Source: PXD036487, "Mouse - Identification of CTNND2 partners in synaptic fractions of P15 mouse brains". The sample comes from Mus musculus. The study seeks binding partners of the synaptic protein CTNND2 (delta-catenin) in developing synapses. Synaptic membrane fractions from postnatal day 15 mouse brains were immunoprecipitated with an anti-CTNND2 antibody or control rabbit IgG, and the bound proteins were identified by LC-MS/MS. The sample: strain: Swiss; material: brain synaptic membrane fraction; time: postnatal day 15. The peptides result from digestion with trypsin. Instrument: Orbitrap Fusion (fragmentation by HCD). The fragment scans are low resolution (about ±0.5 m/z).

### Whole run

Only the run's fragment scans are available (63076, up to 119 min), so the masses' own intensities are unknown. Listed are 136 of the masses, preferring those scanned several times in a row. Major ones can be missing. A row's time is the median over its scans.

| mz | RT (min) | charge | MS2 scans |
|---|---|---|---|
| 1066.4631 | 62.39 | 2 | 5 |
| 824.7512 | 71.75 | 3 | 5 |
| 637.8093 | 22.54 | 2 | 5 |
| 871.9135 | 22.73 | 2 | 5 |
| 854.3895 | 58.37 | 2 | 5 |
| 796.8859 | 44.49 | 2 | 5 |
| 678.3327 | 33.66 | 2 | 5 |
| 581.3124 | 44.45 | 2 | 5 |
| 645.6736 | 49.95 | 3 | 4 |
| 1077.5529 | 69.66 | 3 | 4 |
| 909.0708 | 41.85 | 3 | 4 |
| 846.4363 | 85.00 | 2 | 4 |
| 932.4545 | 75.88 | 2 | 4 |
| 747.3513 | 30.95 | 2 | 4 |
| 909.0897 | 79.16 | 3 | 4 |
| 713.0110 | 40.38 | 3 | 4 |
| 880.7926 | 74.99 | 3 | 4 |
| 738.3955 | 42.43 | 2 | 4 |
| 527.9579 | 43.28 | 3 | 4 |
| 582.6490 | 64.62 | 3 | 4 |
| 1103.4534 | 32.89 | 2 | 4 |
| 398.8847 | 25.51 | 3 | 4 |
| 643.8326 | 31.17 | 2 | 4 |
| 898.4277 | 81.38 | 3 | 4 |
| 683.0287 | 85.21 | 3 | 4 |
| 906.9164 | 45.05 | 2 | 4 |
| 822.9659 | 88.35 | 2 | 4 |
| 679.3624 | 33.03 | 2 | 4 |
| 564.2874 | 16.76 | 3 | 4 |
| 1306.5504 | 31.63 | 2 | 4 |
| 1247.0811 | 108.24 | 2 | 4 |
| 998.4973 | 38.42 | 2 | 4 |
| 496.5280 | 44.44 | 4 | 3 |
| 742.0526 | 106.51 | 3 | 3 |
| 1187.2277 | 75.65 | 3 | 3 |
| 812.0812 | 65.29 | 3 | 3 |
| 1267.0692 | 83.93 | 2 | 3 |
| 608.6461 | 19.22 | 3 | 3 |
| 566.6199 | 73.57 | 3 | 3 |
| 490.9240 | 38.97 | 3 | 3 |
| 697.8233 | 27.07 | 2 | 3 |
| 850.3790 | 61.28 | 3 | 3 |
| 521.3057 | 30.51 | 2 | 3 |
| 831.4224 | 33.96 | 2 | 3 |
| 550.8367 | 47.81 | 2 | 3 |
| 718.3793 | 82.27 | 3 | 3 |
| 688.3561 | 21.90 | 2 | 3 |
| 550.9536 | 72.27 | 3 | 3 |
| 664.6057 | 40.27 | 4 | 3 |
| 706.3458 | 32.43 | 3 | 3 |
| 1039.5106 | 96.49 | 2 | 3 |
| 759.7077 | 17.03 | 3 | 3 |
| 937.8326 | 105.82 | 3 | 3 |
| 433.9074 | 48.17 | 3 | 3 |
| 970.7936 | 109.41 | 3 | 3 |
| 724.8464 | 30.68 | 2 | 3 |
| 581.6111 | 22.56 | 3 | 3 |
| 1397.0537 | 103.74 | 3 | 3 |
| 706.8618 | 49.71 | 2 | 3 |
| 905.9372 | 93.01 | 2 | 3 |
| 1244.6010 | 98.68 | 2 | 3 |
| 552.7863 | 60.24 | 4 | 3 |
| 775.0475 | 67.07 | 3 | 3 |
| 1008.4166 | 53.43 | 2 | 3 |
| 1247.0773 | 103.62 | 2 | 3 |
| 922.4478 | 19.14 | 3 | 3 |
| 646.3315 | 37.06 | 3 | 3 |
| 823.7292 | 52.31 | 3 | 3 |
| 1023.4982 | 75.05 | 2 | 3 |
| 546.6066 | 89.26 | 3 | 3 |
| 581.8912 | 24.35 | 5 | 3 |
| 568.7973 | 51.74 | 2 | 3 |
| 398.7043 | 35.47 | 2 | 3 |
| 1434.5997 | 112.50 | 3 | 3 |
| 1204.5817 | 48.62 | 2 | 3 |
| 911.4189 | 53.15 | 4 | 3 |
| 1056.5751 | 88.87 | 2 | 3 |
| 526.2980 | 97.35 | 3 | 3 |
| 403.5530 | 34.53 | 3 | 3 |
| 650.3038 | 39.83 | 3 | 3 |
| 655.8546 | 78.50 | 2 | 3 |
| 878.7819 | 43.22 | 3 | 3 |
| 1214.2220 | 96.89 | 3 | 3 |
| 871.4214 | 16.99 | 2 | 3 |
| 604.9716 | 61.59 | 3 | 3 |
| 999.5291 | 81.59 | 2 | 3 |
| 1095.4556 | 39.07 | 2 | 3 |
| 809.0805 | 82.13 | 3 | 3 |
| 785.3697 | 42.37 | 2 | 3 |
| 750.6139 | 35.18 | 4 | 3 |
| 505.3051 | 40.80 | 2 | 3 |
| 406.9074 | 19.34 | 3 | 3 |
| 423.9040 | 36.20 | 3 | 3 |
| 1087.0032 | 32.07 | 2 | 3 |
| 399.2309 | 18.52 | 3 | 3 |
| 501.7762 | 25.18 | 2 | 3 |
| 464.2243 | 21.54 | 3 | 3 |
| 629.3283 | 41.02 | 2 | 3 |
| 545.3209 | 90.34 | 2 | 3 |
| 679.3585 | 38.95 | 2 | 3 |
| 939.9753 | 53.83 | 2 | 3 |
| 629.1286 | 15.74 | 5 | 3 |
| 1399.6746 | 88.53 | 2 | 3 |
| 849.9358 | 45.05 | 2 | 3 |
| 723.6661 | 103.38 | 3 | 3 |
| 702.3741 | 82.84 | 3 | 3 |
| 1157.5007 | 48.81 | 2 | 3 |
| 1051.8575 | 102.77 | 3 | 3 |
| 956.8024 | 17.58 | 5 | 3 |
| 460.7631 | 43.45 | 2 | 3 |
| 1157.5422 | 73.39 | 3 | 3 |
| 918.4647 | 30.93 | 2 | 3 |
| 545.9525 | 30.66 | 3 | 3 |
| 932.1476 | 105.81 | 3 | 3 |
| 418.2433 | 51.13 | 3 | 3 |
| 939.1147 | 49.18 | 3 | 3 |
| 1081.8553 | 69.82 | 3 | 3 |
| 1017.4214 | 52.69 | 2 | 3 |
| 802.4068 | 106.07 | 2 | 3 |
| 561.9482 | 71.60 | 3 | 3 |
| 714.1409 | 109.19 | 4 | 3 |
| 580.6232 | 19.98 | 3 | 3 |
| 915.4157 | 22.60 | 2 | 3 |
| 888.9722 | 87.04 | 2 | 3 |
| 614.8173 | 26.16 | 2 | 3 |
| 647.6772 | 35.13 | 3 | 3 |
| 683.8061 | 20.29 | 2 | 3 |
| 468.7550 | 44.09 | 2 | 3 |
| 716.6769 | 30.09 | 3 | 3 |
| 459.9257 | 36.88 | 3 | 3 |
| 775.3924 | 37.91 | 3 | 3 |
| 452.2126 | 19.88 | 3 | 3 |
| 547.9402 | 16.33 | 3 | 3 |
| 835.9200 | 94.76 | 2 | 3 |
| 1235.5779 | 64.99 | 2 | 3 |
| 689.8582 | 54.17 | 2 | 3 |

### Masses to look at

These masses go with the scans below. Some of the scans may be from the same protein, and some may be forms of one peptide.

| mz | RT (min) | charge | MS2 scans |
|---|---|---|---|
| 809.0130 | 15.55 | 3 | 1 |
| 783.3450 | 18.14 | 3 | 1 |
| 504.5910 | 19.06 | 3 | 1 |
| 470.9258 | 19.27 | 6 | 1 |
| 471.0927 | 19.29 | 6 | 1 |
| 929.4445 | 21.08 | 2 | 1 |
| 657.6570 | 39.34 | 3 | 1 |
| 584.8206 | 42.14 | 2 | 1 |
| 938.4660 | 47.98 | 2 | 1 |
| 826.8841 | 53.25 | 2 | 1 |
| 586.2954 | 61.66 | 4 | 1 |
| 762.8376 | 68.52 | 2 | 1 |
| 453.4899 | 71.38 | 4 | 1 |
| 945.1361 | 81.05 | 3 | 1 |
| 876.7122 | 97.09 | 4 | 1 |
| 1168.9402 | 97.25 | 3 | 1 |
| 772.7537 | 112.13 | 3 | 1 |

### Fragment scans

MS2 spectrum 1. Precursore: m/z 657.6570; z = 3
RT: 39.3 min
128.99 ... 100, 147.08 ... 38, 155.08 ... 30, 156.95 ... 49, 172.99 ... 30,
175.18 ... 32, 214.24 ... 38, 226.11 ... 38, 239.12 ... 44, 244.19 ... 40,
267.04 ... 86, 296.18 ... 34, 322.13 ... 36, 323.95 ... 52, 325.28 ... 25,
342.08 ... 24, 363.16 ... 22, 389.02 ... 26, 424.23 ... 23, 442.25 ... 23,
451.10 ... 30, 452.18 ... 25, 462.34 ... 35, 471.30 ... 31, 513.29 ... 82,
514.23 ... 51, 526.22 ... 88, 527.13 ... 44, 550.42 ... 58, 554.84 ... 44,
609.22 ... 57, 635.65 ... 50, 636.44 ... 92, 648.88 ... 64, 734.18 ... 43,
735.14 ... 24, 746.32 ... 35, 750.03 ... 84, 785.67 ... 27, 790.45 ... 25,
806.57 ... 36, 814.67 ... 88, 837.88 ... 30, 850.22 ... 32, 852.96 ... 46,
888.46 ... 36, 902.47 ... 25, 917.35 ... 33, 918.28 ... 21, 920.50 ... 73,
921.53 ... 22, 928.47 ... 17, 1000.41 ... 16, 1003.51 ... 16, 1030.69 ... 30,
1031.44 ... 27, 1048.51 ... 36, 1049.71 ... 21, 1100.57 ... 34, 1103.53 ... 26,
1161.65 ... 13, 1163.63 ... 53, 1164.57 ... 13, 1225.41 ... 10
Fragment assignments: 175.18: y1; 322.13: y2; 451.10: y3; 806.57: y6; 920.50: y7; 1048.51: y8; 1163.63: y9; 852.96: y14^2; 917.35: y15^2; 267.04: b2; 609.22: b5; 462.34: b8^2; 526.22: b9^2; 902.47: y7-18; 1031.44: y8-17; 790.45: b7-18; 239.12: a2; 921.53: y7+i; 1164.57: y9+i
First choice: HEVQDAKDQNELLEFR
Estimated probability: 0.99
Source protein: Janus kinase and microtubule-interacting protein 3 (Jakmip3, Q5DTN8)

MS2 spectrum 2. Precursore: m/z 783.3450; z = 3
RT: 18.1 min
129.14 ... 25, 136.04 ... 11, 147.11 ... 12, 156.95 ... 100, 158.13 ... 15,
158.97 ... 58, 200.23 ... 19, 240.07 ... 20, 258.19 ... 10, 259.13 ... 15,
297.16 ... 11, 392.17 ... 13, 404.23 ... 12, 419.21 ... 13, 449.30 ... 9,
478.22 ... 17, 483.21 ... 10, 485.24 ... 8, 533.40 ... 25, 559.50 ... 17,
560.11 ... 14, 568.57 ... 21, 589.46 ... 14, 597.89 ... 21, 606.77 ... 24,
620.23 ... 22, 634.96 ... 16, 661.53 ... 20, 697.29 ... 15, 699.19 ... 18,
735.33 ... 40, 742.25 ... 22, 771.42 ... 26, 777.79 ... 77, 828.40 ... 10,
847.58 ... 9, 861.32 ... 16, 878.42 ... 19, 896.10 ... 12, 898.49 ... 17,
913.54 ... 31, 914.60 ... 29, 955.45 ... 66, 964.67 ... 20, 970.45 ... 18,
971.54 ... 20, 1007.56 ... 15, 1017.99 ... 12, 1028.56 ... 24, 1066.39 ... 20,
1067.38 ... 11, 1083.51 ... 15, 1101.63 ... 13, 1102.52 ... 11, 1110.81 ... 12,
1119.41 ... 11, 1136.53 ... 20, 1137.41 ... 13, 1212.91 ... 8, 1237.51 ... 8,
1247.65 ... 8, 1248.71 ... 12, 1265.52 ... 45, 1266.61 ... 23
Fragment assignments: 147.11: y1; 404.23: y3; 533.40: y4; 620.23: y5; 735.33: y6; 898.49: y7; 955.45: y8; 478.22: y8^2; 1083.51: y9; 606.77: y10^2; 1110.81: y18^2; 485.24: b4; 878.42: b7; 1007.56: b8; 1136.53: b9; 1265.52: b10; 697.29: b11^2; 129.14: y1-18; 258.19: y2-18; 259.13: y2-17; 597.89: y10-18^2; 1247.65: b10-18; 200.23: a2; 1237.51: a10; 1101.63: b18^2 or y18-18^2; 136.04: imm. Y; 1137.41: b9+i; 1266.61: b10+i
First choice: QVTRDYDEEEQGYDSEKEK
Estimated probability: 0.99
Source protein: Serine and arginine-rich splicing factor 11 (Srsf11, E9Q6E5)

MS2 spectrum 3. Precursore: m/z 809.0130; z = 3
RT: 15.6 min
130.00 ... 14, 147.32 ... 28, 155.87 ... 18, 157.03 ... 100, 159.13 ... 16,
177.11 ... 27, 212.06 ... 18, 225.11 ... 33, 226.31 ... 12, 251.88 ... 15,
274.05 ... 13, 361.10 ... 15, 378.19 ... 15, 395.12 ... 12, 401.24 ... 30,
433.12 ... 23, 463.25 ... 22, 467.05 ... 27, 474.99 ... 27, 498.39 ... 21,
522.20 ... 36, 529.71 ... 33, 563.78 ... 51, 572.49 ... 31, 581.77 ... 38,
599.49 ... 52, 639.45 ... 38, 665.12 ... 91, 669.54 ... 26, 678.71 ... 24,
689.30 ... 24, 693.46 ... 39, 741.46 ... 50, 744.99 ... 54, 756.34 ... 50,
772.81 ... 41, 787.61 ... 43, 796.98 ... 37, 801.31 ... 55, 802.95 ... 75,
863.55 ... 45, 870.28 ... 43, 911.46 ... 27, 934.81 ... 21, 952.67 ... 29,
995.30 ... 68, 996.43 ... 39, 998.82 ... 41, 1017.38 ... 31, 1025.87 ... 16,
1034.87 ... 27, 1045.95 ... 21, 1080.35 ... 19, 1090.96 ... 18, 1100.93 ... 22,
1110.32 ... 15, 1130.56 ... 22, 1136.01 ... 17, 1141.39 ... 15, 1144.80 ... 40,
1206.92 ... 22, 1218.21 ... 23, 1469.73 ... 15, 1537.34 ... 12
Fragment assignments: 147.32: y1; 995.30: y9; 1469.73: y14; 998.82: y19^2; 1100.93: y21^2; 1144.80: y22^2; 225.11: b2; 522.20: b10^2; 665.12: b13^2; 693.46: b20^3; 130.00: y1-17; 801.31: b8-18; 563.78: b11-18^2; 401.24: a4 or b8-18^2; 498.39: y9^2 or b5-18; 802.95: precursor-18^3; 996.43: y9+i
First choice: HSGFSTSDHSTANTPQDYSGNSK
Estimated probability: 0.90
Source protein: Phosphatidylinositol-3-phosphate phosphatase MTMR7 (Mtmr7, Q9Z2C9)

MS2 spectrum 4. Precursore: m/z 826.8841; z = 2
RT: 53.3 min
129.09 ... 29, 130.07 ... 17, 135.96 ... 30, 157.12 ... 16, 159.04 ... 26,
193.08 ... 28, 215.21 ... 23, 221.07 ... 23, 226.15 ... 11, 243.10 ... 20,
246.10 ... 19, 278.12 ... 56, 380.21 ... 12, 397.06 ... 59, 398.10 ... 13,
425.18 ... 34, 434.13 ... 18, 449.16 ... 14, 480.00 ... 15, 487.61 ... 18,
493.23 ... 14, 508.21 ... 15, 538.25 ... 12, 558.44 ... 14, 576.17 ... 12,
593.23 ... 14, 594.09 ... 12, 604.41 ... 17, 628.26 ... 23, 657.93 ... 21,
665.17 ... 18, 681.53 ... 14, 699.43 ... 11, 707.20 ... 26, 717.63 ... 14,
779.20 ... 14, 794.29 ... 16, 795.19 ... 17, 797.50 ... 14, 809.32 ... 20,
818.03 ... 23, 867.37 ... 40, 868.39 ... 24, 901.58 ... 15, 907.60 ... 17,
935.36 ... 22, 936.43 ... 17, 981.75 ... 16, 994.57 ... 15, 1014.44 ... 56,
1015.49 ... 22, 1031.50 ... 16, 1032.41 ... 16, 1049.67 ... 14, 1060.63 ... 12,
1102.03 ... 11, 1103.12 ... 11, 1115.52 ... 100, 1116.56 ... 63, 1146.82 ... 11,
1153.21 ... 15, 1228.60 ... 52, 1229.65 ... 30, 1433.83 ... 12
Fragment assignments: 449.16: y4; 665.17: y6; 867.37: y8; 434.13: y8^2; 1014.44: y9; 1115.52: y10; 558.44: y10^2; 1228.60: y11; 221.07: b2; 278.12: b3; 425.18: b4; 538.25: b5; 129.09: y1-18; 193.08: a2; 818.03: precursor-18^2; 135.96: imm. Y; 868.39: y8+i; 1015.49: y9+i; 1116.56: y10+i; 1229.65: y11+i
First choice: GYGFITFSDSECAKK
Estimated probability: 0.99
Source protein: RNA-binding protein 39 (Rbm39, Q8VH51)

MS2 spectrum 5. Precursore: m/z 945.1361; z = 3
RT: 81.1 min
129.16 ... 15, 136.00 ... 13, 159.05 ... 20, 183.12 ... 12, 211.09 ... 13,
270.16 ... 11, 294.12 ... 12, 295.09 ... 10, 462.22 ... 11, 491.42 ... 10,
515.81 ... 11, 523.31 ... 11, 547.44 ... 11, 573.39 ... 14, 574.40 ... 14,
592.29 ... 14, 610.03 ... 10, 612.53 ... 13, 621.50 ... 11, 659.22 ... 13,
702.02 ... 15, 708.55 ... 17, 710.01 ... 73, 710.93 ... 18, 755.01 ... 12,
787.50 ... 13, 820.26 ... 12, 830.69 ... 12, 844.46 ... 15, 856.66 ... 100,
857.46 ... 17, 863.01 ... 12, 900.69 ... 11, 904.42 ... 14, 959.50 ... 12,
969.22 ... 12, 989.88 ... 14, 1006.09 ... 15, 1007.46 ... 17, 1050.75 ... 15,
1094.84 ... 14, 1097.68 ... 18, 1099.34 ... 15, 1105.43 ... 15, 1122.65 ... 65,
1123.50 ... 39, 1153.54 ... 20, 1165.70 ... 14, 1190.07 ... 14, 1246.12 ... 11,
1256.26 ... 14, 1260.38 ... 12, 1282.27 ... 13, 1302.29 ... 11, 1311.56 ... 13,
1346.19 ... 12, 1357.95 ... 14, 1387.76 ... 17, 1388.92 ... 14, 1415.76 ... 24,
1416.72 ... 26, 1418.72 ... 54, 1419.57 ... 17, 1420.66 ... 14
Fragment assignments: 592.29: y5; 1007.46: y9; 1418.72: y13; 710.01: y13^2; 856.66: y16^2; 1190.07: y21^2; 612.53: b6; 959.50: b9; 1122.65: b10; 1415.76: b13; 708.55: b13^2; 129.16: y1-18; 574.40: y5-18; 183.12: b2-18; 136.00: imm. Y; 159.05: imm. W; 1123.50: b10+i; 1419.57: y13+i
First choice: EAAPSRFSLYPPVPGQESSLQWAGMK
Estimated probability: 0.90
Source protein: Small ribosomal subunit protein uS11m (Mrps11, Q9DCA2)

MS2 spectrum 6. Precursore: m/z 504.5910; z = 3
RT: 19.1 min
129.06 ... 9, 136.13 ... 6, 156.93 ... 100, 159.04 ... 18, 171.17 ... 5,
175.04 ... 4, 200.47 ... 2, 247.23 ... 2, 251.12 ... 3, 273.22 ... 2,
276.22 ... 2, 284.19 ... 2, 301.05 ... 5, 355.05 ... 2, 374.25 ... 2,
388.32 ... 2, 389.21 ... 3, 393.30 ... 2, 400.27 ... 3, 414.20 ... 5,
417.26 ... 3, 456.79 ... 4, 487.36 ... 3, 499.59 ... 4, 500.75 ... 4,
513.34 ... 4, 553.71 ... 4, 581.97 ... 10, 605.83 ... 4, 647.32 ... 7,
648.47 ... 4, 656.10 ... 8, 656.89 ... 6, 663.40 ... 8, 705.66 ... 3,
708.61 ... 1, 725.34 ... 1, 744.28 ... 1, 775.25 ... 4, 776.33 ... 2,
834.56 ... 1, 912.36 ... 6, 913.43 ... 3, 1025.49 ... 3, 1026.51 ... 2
Fragment assignments: 175.04: y1; 389.21: y3; 647.32: y5; 775.25: y6; 912.36: y7; 456.79: y7^2; 1025.49: y8; 513.34: y8^2; 581.97: y9^2; 663.40: y10^2; 156.93: y1-18; 159.04: a2; 136.13: imm. Y; 648.47: y5+i; 776.33: y6+i; 913.43: y7+i; 1026.51: y8+i
First choice: SVYHLHQEEITR
Estimated probability: 0.99
Source protein: Janus kinase and microtubule-interacting protein 3 (Jakmip3, Q5DTN8)

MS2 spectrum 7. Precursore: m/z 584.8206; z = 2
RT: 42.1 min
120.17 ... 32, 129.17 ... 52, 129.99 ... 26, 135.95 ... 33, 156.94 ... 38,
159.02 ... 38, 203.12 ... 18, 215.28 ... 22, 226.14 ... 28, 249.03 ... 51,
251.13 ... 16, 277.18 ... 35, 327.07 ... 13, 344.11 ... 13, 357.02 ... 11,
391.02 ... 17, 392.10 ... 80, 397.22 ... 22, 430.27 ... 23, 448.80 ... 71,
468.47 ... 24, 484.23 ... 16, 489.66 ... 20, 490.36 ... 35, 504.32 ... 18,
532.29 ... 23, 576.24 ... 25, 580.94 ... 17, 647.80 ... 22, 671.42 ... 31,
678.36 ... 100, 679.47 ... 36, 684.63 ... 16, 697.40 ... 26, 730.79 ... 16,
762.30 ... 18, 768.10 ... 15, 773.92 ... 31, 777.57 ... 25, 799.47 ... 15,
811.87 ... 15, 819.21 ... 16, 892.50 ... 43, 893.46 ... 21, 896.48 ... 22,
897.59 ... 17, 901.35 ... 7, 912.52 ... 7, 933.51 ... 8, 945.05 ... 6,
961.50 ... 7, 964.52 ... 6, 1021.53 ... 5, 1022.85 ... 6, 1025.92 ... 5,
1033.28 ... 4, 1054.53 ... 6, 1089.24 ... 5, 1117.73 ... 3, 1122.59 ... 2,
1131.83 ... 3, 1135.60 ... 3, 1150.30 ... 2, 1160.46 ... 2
Fragment assignments: 397.22: y3; 468.47: y4; 678.36: y6; 777.57: y7; 892.50: y8; 1021.53: y9; 277.18: b2; 392.10: b3; 129.17: y1-18; 249.03: a2; 679.47: y6+i; 893.46: y8+i
First choice: FEDVPIAHIK
Estimated probability: 0.99
Source protein: Small ribosomal subunit protein uS11m (Mrps11, Q9DCA2)

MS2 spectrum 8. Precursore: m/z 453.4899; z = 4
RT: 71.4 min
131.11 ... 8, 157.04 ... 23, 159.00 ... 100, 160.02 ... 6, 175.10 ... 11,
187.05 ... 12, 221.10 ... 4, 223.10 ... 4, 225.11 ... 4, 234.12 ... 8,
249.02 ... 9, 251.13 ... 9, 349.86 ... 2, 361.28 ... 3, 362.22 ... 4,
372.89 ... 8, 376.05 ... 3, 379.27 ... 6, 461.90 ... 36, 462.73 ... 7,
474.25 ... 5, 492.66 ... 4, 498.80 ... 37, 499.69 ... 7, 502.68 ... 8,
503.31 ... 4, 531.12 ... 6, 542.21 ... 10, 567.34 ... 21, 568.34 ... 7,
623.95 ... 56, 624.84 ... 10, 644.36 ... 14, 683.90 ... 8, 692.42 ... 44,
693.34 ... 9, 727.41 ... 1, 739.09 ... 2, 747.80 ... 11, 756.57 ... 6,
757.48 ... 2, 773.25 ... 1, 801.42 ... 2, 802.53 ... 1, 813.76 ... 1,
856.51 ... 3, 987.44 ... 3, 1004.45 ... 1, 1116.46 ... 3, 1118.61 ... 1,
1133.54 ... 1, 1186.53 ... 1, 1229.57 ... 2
Fragment assignments: 175.10: y1; 361.28: y2; 1004.45: y7; 502.68: y7^2; 1133.54: y8; 567.34: y8^2; 623.95: y9^2; 692.42: y10^2; 461.90: y10^3; 756.57: y11^2; 187.05: b2; 157.04: y1-18; 856.51: y6-17; 987.44: y7-17; 1116.46: y8-17; 498.80: y11-18^3; 372.89: y5^2 or y8-18^3; 747.80: y11-18^2 or y11-17^2; 159.00: imm. W
First choice: SVLQHLEMELNRWR
Estimated probability: 0.99
Source protein: Kinesin heavy chain isoform 5C (Kif5c, P28738)

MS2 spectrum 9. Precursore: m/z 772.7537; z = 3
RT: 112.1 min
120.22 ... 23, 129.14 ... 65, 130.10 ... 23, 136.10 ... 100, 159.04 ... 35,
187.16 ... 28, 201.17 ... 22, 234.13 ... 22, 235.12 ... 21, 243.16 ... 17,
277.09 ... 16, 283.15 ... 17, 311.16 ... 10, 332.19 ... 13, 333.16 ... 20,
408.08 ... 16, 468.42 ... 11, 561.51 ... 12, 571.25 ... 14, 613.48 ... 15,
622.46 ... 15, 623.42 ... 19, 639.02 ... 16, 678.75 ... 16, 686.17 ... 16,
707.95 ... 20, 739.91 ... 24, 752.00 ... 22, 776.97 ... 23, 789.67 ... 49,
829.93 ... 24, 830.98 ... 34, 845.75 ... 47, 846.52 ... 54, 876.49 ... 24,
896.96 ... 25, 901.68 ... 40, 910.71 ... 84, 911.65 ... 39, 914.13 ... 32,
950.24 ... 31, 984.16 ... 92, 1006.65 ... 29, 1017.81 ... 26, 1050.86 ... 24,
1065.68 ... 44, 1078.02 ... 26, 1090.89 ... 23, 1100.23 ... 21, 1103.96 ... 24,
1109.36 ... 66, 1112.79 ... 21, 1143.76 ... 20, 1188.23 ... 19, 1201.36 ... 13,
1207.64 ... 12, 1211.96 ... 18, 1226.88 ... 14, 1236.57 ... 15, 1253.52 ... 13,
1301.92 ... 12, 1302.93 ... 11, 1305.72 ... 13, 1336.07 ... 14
Fragment assignments: 234.13: y2; 333.16: y3; 561.51: y5; 1301.92: y11; 707.95: y12^2; 845.75: y14^2; 910.71: y15^2; 984.16: y16^2; 1065.68: y17^2; 1109.36: y18^2; 739.91: y18^3; 187.16: b2; 129.14: y1-18; 901.68: y15-18^2; 1100.23: y18-18^2; 332.19: b3-18; 159.04: a2; 789.67: y13^2 or y7; 120.22: imm. F; 136.10: imm. Y; 1302.93: y11+i
First choice: VSYFEIYLDKIRDLLDVSK
Estimated probability: 0.99
Source protein: Kinesin heavy chain isoform 5C (Kif5c, P28738) (or a close relative)

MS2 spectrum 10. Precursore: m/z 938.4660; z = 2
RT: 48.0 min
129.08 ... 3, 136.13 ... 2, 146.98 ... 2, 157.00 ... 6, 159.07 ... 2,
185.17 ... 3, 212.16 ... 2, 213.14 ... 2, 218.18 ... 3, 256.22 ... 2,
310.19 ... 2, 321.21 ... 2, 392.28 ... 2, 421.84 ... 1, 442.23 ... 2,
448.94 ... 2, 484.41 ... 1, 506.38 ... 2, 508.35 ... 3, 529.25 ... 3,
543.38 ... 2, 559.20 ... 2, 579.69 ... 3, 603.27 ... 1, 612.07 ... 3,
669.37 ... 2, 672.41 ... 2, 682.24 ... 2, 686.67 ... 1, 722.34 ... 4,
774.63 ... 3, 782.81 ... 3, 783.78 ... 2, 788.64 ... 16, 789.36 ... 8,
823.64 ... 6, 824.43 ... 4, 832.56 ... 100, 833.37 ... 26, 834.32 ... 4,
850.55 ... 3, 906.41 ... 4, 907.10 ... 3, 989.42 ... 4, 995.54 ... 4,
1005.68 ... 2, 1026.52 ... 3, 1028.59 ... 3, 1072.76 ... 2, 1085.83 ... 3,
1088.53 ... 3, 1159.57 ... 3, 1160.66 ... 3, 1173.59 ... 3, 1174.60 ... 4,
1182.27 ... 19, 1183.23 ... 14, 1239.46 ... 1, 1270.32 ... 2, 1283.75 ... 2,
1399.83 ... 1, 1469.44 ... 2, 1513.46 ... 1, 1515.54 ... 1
Fragment assignments: 146.98: y1; 218.18: y2; 321.21: y3; 669.37: y6; 832.56: y15^2; 129.08: y1-18; 185.17: a2
First choice: VLPPNTTQEQVYNACAK
Estimated probability: 0.99
Source protein: Kinesin heavy chain isoform 5C (Kif5c, P28738)

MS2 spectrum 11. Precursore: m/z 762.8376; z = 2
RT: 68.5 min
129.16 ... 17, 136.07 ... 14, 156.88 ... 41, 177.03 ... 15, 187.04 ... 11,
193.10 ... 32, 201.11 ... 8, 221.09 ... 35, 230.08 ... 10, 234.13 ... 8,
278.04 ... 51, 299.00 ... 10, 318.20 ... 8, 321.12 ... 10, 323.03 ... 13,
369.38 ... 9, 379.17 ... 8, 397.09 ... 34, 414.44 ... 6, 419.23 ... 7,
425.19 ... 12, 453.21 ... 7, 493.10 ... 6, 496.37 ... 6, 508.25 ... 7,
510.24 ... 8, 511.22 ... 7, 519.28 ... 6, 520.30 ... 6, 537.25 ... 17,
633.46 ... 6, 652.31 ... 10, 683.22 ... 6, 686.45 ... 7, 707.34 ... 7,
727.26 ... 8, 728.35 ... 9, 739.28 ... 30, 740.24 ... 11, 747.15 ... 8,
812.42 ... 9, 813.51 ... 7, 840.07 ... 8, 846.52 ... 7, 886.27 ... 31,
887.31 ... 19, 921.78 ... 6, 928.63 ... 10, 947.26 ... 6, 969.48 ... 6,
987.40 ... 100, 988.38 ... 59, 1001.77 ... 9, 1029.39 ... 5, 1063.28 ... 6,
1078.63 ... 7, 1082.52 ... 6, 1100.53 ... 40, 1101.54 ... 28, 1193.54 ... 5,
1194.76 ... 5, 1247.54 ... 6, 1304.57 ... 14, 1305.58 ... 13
Against scan 4, the neutral mass is about 128.09 Da lighter. Recurring here: that scan's b2, b3 and b4. Shifted by that mass: scan 4's y4 to 321.12 (y3 here), y6 to 537.25 (y5 here), y8 to 739.28 (y7 here), y9 to 886.27 (y8 here), y10 to 987.40 (y9 here).
Fragment assignments: 321.12: y3; 537.25: y5; 652.31: y6; 739.28: y7; 886.27: y8; 987.40: y9; 1100.53: y10; 1247.54: y11; 1304.57: y12; 221.09: b2; 278.04: b3; 425.19: b4; 129.16: y1-18; 201.11: y2-17; 519.28: y5-18; 969.48: y9-18; 1082.52: y10-18; 193.10: a2; 397.09: a4; 510.24: a5; 136.07: imm. Y; 740.24: y7+i; 887.31: y8+i; 1101.54: y10+i; 1305.58: y12+i
First choice: GYGFITFSDSECAK
Estimated probability: 0.99
Source protein: RNA-binding protein 39 (Rbm39, Q8VH51)

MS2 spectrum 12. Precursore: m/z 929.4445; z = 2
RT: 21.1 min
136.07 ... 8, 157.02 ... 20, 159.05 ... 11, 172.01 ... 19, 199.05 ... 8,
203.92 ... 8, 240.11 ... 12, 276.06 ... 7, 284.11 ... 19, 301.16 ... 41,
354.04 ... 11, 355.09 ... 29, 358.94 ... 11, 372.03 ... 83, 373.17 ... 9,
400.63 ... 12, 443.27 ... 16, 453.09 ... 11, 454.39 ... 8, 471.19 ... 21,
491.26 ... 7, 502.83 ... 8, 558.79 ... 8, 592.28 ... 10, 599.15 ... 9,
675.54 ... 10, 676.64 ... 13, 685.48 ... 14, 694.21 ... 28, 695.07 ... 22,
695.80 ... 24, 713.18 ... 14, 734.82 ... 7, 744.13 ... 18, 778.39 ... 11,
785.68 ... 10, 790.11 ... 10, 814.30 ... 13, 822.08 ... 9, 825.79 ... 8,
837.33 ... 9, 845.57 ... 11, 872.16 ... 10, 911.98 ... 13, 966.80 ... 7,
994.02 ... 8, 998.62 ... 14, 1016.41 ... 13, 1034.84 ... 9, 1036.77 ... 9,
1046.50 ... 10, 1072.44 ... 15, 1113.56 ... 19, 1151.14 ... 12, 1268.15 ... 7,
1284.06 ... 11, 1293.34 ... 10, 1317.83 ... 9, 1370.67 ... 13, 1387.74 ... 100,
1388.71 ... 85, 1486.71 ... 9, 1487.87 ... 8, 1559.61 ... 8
Fragment assignments: 1046.50: y9; 1387.74: y12; 1486.71: y13; 744.13: y13^2; 172.01: b2; 301.16: b3; 372.03: b4; 471.19: b5; 1370.67: y12-17; 284.11: b3-17; 354.04: b4-18; 355.09: b4-17; 453.09: b5-18; 454.39: b5-17; 443.27: a5; 373.17: b4+i; 1388.71: y12+i; 1487.87: y13+i
First choice: NGEAVPEDEQISAKDQK
Estimated probability: 0.99
Source protein: Kinesin heavy chain isoform 5C (Kif5c, P28738)

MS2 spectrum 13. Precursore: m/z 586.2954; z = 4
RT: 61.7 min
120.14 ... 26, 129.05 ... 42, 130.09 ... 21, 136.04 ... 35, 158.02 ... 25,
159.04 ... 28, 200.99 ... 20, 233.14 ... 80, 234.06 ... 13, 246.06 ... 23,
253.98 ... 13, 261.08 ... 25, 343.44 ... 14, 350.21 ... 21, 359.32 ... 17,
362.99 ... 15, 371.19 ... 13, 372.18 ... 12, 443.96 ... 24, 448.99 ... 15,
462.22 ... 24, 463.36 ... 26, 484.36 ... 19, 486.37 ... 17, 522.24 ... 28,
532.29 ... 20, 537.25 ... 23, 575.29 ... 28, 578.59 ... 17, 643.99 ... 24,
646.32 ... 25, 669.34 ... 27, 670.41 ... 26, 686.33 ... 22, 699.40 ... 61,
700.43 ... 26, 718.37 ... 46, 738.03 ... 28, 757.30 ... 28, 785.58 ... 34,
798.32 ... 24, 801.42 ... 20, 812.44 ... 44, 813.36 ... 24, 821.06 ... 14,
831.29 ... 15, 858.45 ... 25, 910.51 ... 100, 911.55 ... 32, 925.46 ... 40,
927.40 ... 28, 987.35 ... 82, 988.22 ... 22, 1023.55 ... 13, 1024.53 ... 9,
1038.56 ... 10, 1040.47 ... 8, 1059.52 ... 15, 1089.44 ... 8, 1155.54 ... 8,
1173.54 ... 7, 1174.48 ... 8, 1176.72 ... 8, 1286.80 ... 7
Fragment assignments: 484.36: y4; 699.40: y6; 350.21: y6^2; 812.44: y7; 925.46: y8; 463.36: y8^2; 1038.56: y9; 738.03: y20^3; 246.06: b2; 537.25: b10^2; 1176.72: b11; 129.05: y1-18; 801.42: b7-17; 1286.80: b12-18; 643.99: b12-18^2; 1089.44: b20-18^2; 700.43: y6+i; 813.36: y7+i
First choice: MNASERELAACQLLISQHEAK
Estimated probability: 0.99
Source protein: Kinesin heavy chain isoform 5C (Kif5c, P28738)

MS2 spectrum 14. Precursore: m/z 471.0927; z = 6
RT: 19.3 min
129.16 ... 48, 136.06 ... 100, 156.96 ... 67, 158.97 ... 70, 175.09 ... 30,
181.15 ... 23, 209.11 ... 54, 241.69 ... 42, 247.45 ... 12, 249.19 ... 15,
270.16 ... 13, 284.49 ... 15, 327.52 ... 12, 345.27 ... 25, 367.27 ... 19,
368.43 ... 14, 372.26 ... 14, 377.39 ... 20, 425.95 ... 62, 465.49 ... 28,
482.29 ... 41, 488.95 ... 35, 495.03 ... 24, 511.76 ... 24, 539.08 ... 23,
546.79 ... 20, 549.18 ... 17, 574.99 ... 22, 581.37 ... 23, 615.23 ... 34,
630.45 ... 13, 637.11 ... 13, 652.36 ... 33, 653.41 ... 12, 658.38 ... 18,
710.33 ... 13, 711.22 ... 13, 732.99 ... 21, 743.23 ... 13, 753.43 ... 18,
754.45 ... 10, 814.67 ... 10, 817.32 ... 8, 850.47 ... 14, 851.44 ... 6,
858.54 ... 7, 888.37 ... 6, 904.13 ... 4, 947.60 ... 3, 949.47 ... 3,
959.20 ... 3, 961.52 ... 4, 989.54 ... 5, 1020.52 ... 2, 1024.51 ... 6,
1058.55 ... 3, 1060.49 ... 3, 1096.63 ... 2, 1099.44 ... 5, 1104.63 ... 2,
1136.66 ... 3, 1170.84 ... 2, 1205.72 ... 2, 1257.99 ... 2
Fragment assignments: 175.09: y1; 345.27: y3; 482.29: y4; 241.69: y4^2; 581.37: y5; 652.36: y6; 753.43: y7; 377.39: y7^2; 850.47: y8; 425.95: y8^2; 1024.51: y10; 209.11: b2; 367.27: b4; 732.99: b14^2; 488.95: b14^3; 814.67: b15^2; 949.47: y18-18^2; 181.15: a2; 989.54: a10; 136.06: imm. Y; 653.41: y6+i; 754.45: y7+i; 851.44: y8+i
First choice: AHSAQIAKPIRPGHYPASSPTAVHAVR picked at isotope +2
Estimated probability: 0.99
Source protein: Kinesin heavy chain isoform 5C (Kif5c, P28738)

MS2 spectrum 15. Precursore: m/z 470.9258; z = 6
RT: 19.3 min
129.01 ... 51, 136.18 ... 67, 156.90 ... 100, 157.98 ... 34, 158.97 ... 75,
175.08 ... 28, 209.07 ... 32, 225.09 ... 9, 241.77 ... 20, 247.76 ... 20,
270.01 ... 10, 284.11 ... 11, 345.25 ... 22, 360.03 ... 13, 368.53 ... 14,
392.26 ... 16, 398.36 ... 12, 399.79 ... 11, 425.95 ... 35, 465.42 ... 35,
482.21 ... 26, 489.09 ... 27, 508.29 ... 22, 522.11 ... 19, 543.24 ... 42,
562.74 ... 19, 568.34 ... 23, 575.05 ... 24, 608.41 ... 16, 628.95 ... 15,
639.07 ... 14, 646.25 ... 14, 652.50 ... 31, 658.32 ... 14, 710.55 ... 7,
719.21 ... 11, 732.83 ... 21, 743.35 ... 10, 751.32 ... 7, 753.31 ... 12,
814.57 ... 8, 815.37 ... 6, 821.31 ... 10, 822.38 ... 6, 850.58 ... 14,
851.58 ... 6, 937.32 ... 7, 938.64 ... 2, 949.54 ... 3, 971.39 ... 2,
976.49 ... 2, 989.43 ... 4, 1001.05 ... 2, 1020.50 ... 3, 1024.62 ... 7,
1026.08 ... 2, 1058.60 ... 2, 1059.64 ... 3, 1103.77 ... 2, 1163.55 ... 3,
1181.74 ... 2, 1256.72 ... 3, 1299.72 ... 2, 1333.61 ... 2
Fragment assignments: 175.08: y1; 345.25: y3; 482.21: y4; 241.77: y4^2; 652.50: y6; 753.31: y7; 850.58: y8; 425.95: y8^2; 1024.62: y10; 1163.55: y22^2; 209.07: b2; 608.41: b6; 732.83: b14^2; 489.09: b14^3; 814.57: b15^2; 949.54: y18-18^2; 976.49: b19-18^2; 136.18: imm. Y; 851.58: y8+i
First choice: AHSAQIAKPIRPGHYPASSPTAVHAVR picked at isotope +1
Estimated probability: 0.99
Source protein: Kinesin heavy chain isoform 5C (Kif5c, P28738)

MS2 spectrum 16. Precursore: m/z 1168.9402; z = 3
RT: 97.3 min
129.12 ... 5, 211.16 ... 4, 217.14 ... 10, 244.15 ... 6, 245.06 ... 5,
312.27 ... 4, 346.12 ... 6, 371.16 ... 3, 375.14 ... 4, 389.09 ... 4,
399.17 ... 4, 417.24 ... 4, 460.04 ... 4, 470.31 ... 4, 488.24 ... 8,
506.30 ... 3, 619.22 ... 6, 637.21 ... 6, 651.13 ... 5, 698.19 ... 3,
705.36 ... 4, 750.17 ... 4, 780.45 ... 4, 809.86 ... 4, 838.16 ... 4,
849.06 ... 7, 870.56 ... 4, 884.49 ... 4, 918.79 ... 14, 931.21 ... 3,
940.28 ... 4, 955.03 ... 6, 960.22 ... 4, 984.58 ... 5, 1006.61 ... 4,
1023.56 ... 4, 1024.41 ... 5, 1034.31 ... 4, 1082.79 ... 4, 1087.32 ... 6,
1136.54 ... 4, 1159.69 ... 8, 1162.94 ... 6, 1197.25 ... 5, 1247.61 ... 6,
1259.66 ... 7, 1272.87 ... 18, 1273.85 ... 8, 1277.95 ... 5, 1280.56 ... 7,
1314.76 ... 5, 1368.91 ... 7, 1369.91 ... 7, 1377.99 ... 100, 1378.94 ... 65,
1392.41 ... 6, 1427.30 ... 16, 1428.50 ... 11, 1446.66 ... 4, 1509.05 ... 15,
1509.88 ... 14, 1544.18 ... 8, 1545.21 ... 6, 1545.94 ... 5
Fragment assignments: 1272.87: y22^2; 1377.99: y24^2; 918.79: y24^3; 1427.30: y25^2; 1509.05: y26^2; 346.12: b3; 417.24: b4; 488.24: b5; 651.13: b6; 399.17: b4-18; 470.31: b5-18; 217.14: a2
First choice: MITAAYVPLPTYHNLFPDSMTATQLLVPSRR picked at isotope +1
Estimated probability: 0.70
Runners-up: MITAAYVPLPTYHN(+0.98)LFPDSMTATQLLVPSRR (0.15)
Source protein: RNA-binding protein 39 (Rbm39, Q8VH51), if the peptide is right

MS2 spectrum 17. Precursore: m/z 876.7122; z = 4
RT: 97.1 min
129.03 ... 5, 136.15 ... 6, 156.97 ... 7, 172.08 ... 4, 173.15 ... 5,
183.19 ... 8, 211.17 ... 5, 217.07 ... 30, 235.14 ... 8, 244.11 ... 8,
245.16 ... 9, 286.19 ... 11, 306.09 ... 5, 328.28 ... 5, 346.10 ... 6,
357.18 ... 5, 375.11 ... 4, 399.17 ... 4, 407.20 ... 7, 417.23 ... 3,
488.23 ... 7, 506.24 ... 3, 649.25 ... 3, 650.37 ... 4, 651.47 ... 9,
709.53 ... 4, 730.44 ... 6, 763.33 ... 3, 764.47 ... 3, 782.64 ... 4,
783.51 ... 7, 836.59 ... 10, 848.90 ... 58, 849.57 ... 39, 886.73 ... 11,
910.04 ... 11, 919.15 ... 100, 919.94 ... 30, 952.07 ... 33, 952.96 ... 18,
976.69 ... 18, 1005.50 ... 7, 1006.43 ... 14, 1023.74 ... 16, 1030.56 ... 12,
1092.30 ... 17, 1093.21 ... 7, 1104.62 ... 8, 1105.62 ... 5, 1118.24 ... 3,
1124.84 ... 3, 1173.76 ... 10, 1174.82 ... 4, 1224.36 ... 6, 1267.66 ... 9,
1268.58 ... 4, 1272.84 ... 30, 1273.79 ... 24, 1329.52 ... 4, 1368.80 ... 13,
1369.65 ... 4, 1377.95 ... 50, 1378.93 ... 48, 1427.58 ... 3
Fragment assignments: 836.59: y15^2; 910.04: y16^2; 1023.74: y18^2; 1092.30: y19^2; 1224.36: y21^2; 1272.84: y22^2; 848.90: y22^3; 1329.52: y23^2; 886.73: y23^3; 1377.95: y24^2; 919.15: y24^3; 1427.58: y25^2; 952.07: y25^3; 1006.43: y26^3; 245.16: b2; 346.10: b3; 417.23: b4; 488.23: b5; 651.47: b6; 709.53: y6-18; 1368.80: y24-18^2; 328.28: b3-18; 399.17: b4-18; 217.07: a2; 1173.76: y20^2 or b21-18^2; 136.15: imm. Y
First choice: MITAAYVPLPTYHNLFPDSMTATQLLVPSRR
Estimated probability: 0.99
Source protein: RNA-binding protein 39 (Rbm39, Q8VH51)

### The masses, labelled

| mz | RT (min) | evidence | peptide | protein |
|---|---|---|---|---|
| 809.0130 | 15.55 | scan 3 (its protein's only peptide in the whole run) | HSGFSTSDHSTANTPQDYSGNSK | Mtmr7 (rests on one peptide) |
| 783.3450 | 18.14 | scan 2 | QVTRDYDEEEQGYDSEKEK | Srsf11 |
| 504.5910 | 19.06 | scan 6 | SVYHLHQEEITR | Jakmip3 |
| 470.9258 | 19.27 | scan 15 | AHSAQIAKPIRPGHYPASSPTAVHAVR picked at isotope +1 | Kif5c |
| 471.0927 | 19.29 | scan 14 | AHSAQIAKPIRPGHYPASSPTAVHAVR picked at isotope +2 | Kif5c |
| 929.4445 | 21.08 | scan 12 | NGEAVPEDEQISAKDQK | Kif5c |
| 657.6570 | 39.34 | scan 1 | HEVQDAKDQNELLEFR | Jakmip3 |
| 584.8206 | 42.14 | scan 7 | FEDVPIAHIK | Mrps11 |
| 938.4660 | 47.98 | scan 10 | VLPPNTTQEQVYNACAK | Kif5c |
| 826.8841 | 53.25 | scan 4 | GYGFITFSDSECAKK | Rbm39 |
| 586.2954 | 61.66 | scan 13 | MNASERELAACQLLISQHEAK | Kif5c |
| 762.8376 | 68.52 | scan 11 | GYGFITFSDSECAK | Rbm39 |
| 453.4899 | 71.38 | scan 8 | SVLQHLEMELNRWR | Kif5c |
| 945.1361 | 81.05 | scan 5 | EAAPSRFSLYPPVPGQESSLQWAGMK | Mrps11 |
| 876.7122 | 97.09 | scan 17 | MITAAYVPLPTYHNLFPDSMTATQLLVPSRR | Rbm39 |
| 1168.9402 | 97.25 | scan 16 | MITAAYVPLPTYHNLFPDSMTATQLLVPSRR picked at isotope +1 (uncertain) | Rbm39, if the peptide is right |
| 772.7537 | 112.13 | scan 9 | VSYFEIYLDKIRDLLDVSK | Kif5c (or a close relative) |

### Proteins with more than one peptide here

- Scans 1 and 6: 2 peptides of Janus kinase and microtubule-interacting protein 3 (Jakmip3, Q5DTN8). These scans cover residues 188-199 and 596-611 of its 844 residues.
- Scans 4, 11 and 17: 3 peptides of RNA-binding protein 39 (Rbm39, Q8VH51). These scans cover residues 292-306 and 500-530 of its 530 residues. Scan 16 may belong here too.
- Scans 5 and 7: 2 peptides of Small ribosomal subunit protein uS11m (Mrps11, Q9DCA2). These scans cover residues 51-86 of its 191 residues.
- Scans 8, 9, 10, 12, 13, 14 and 15: 6 peptides of Kinesin heavy chain isoform 5C (Kif5c, P28738). These scans cover residues 52-68, 133-151, 358-388, 618-638 and 916-942 of its 956 residues. 1 of the peptides could also come from a close relative.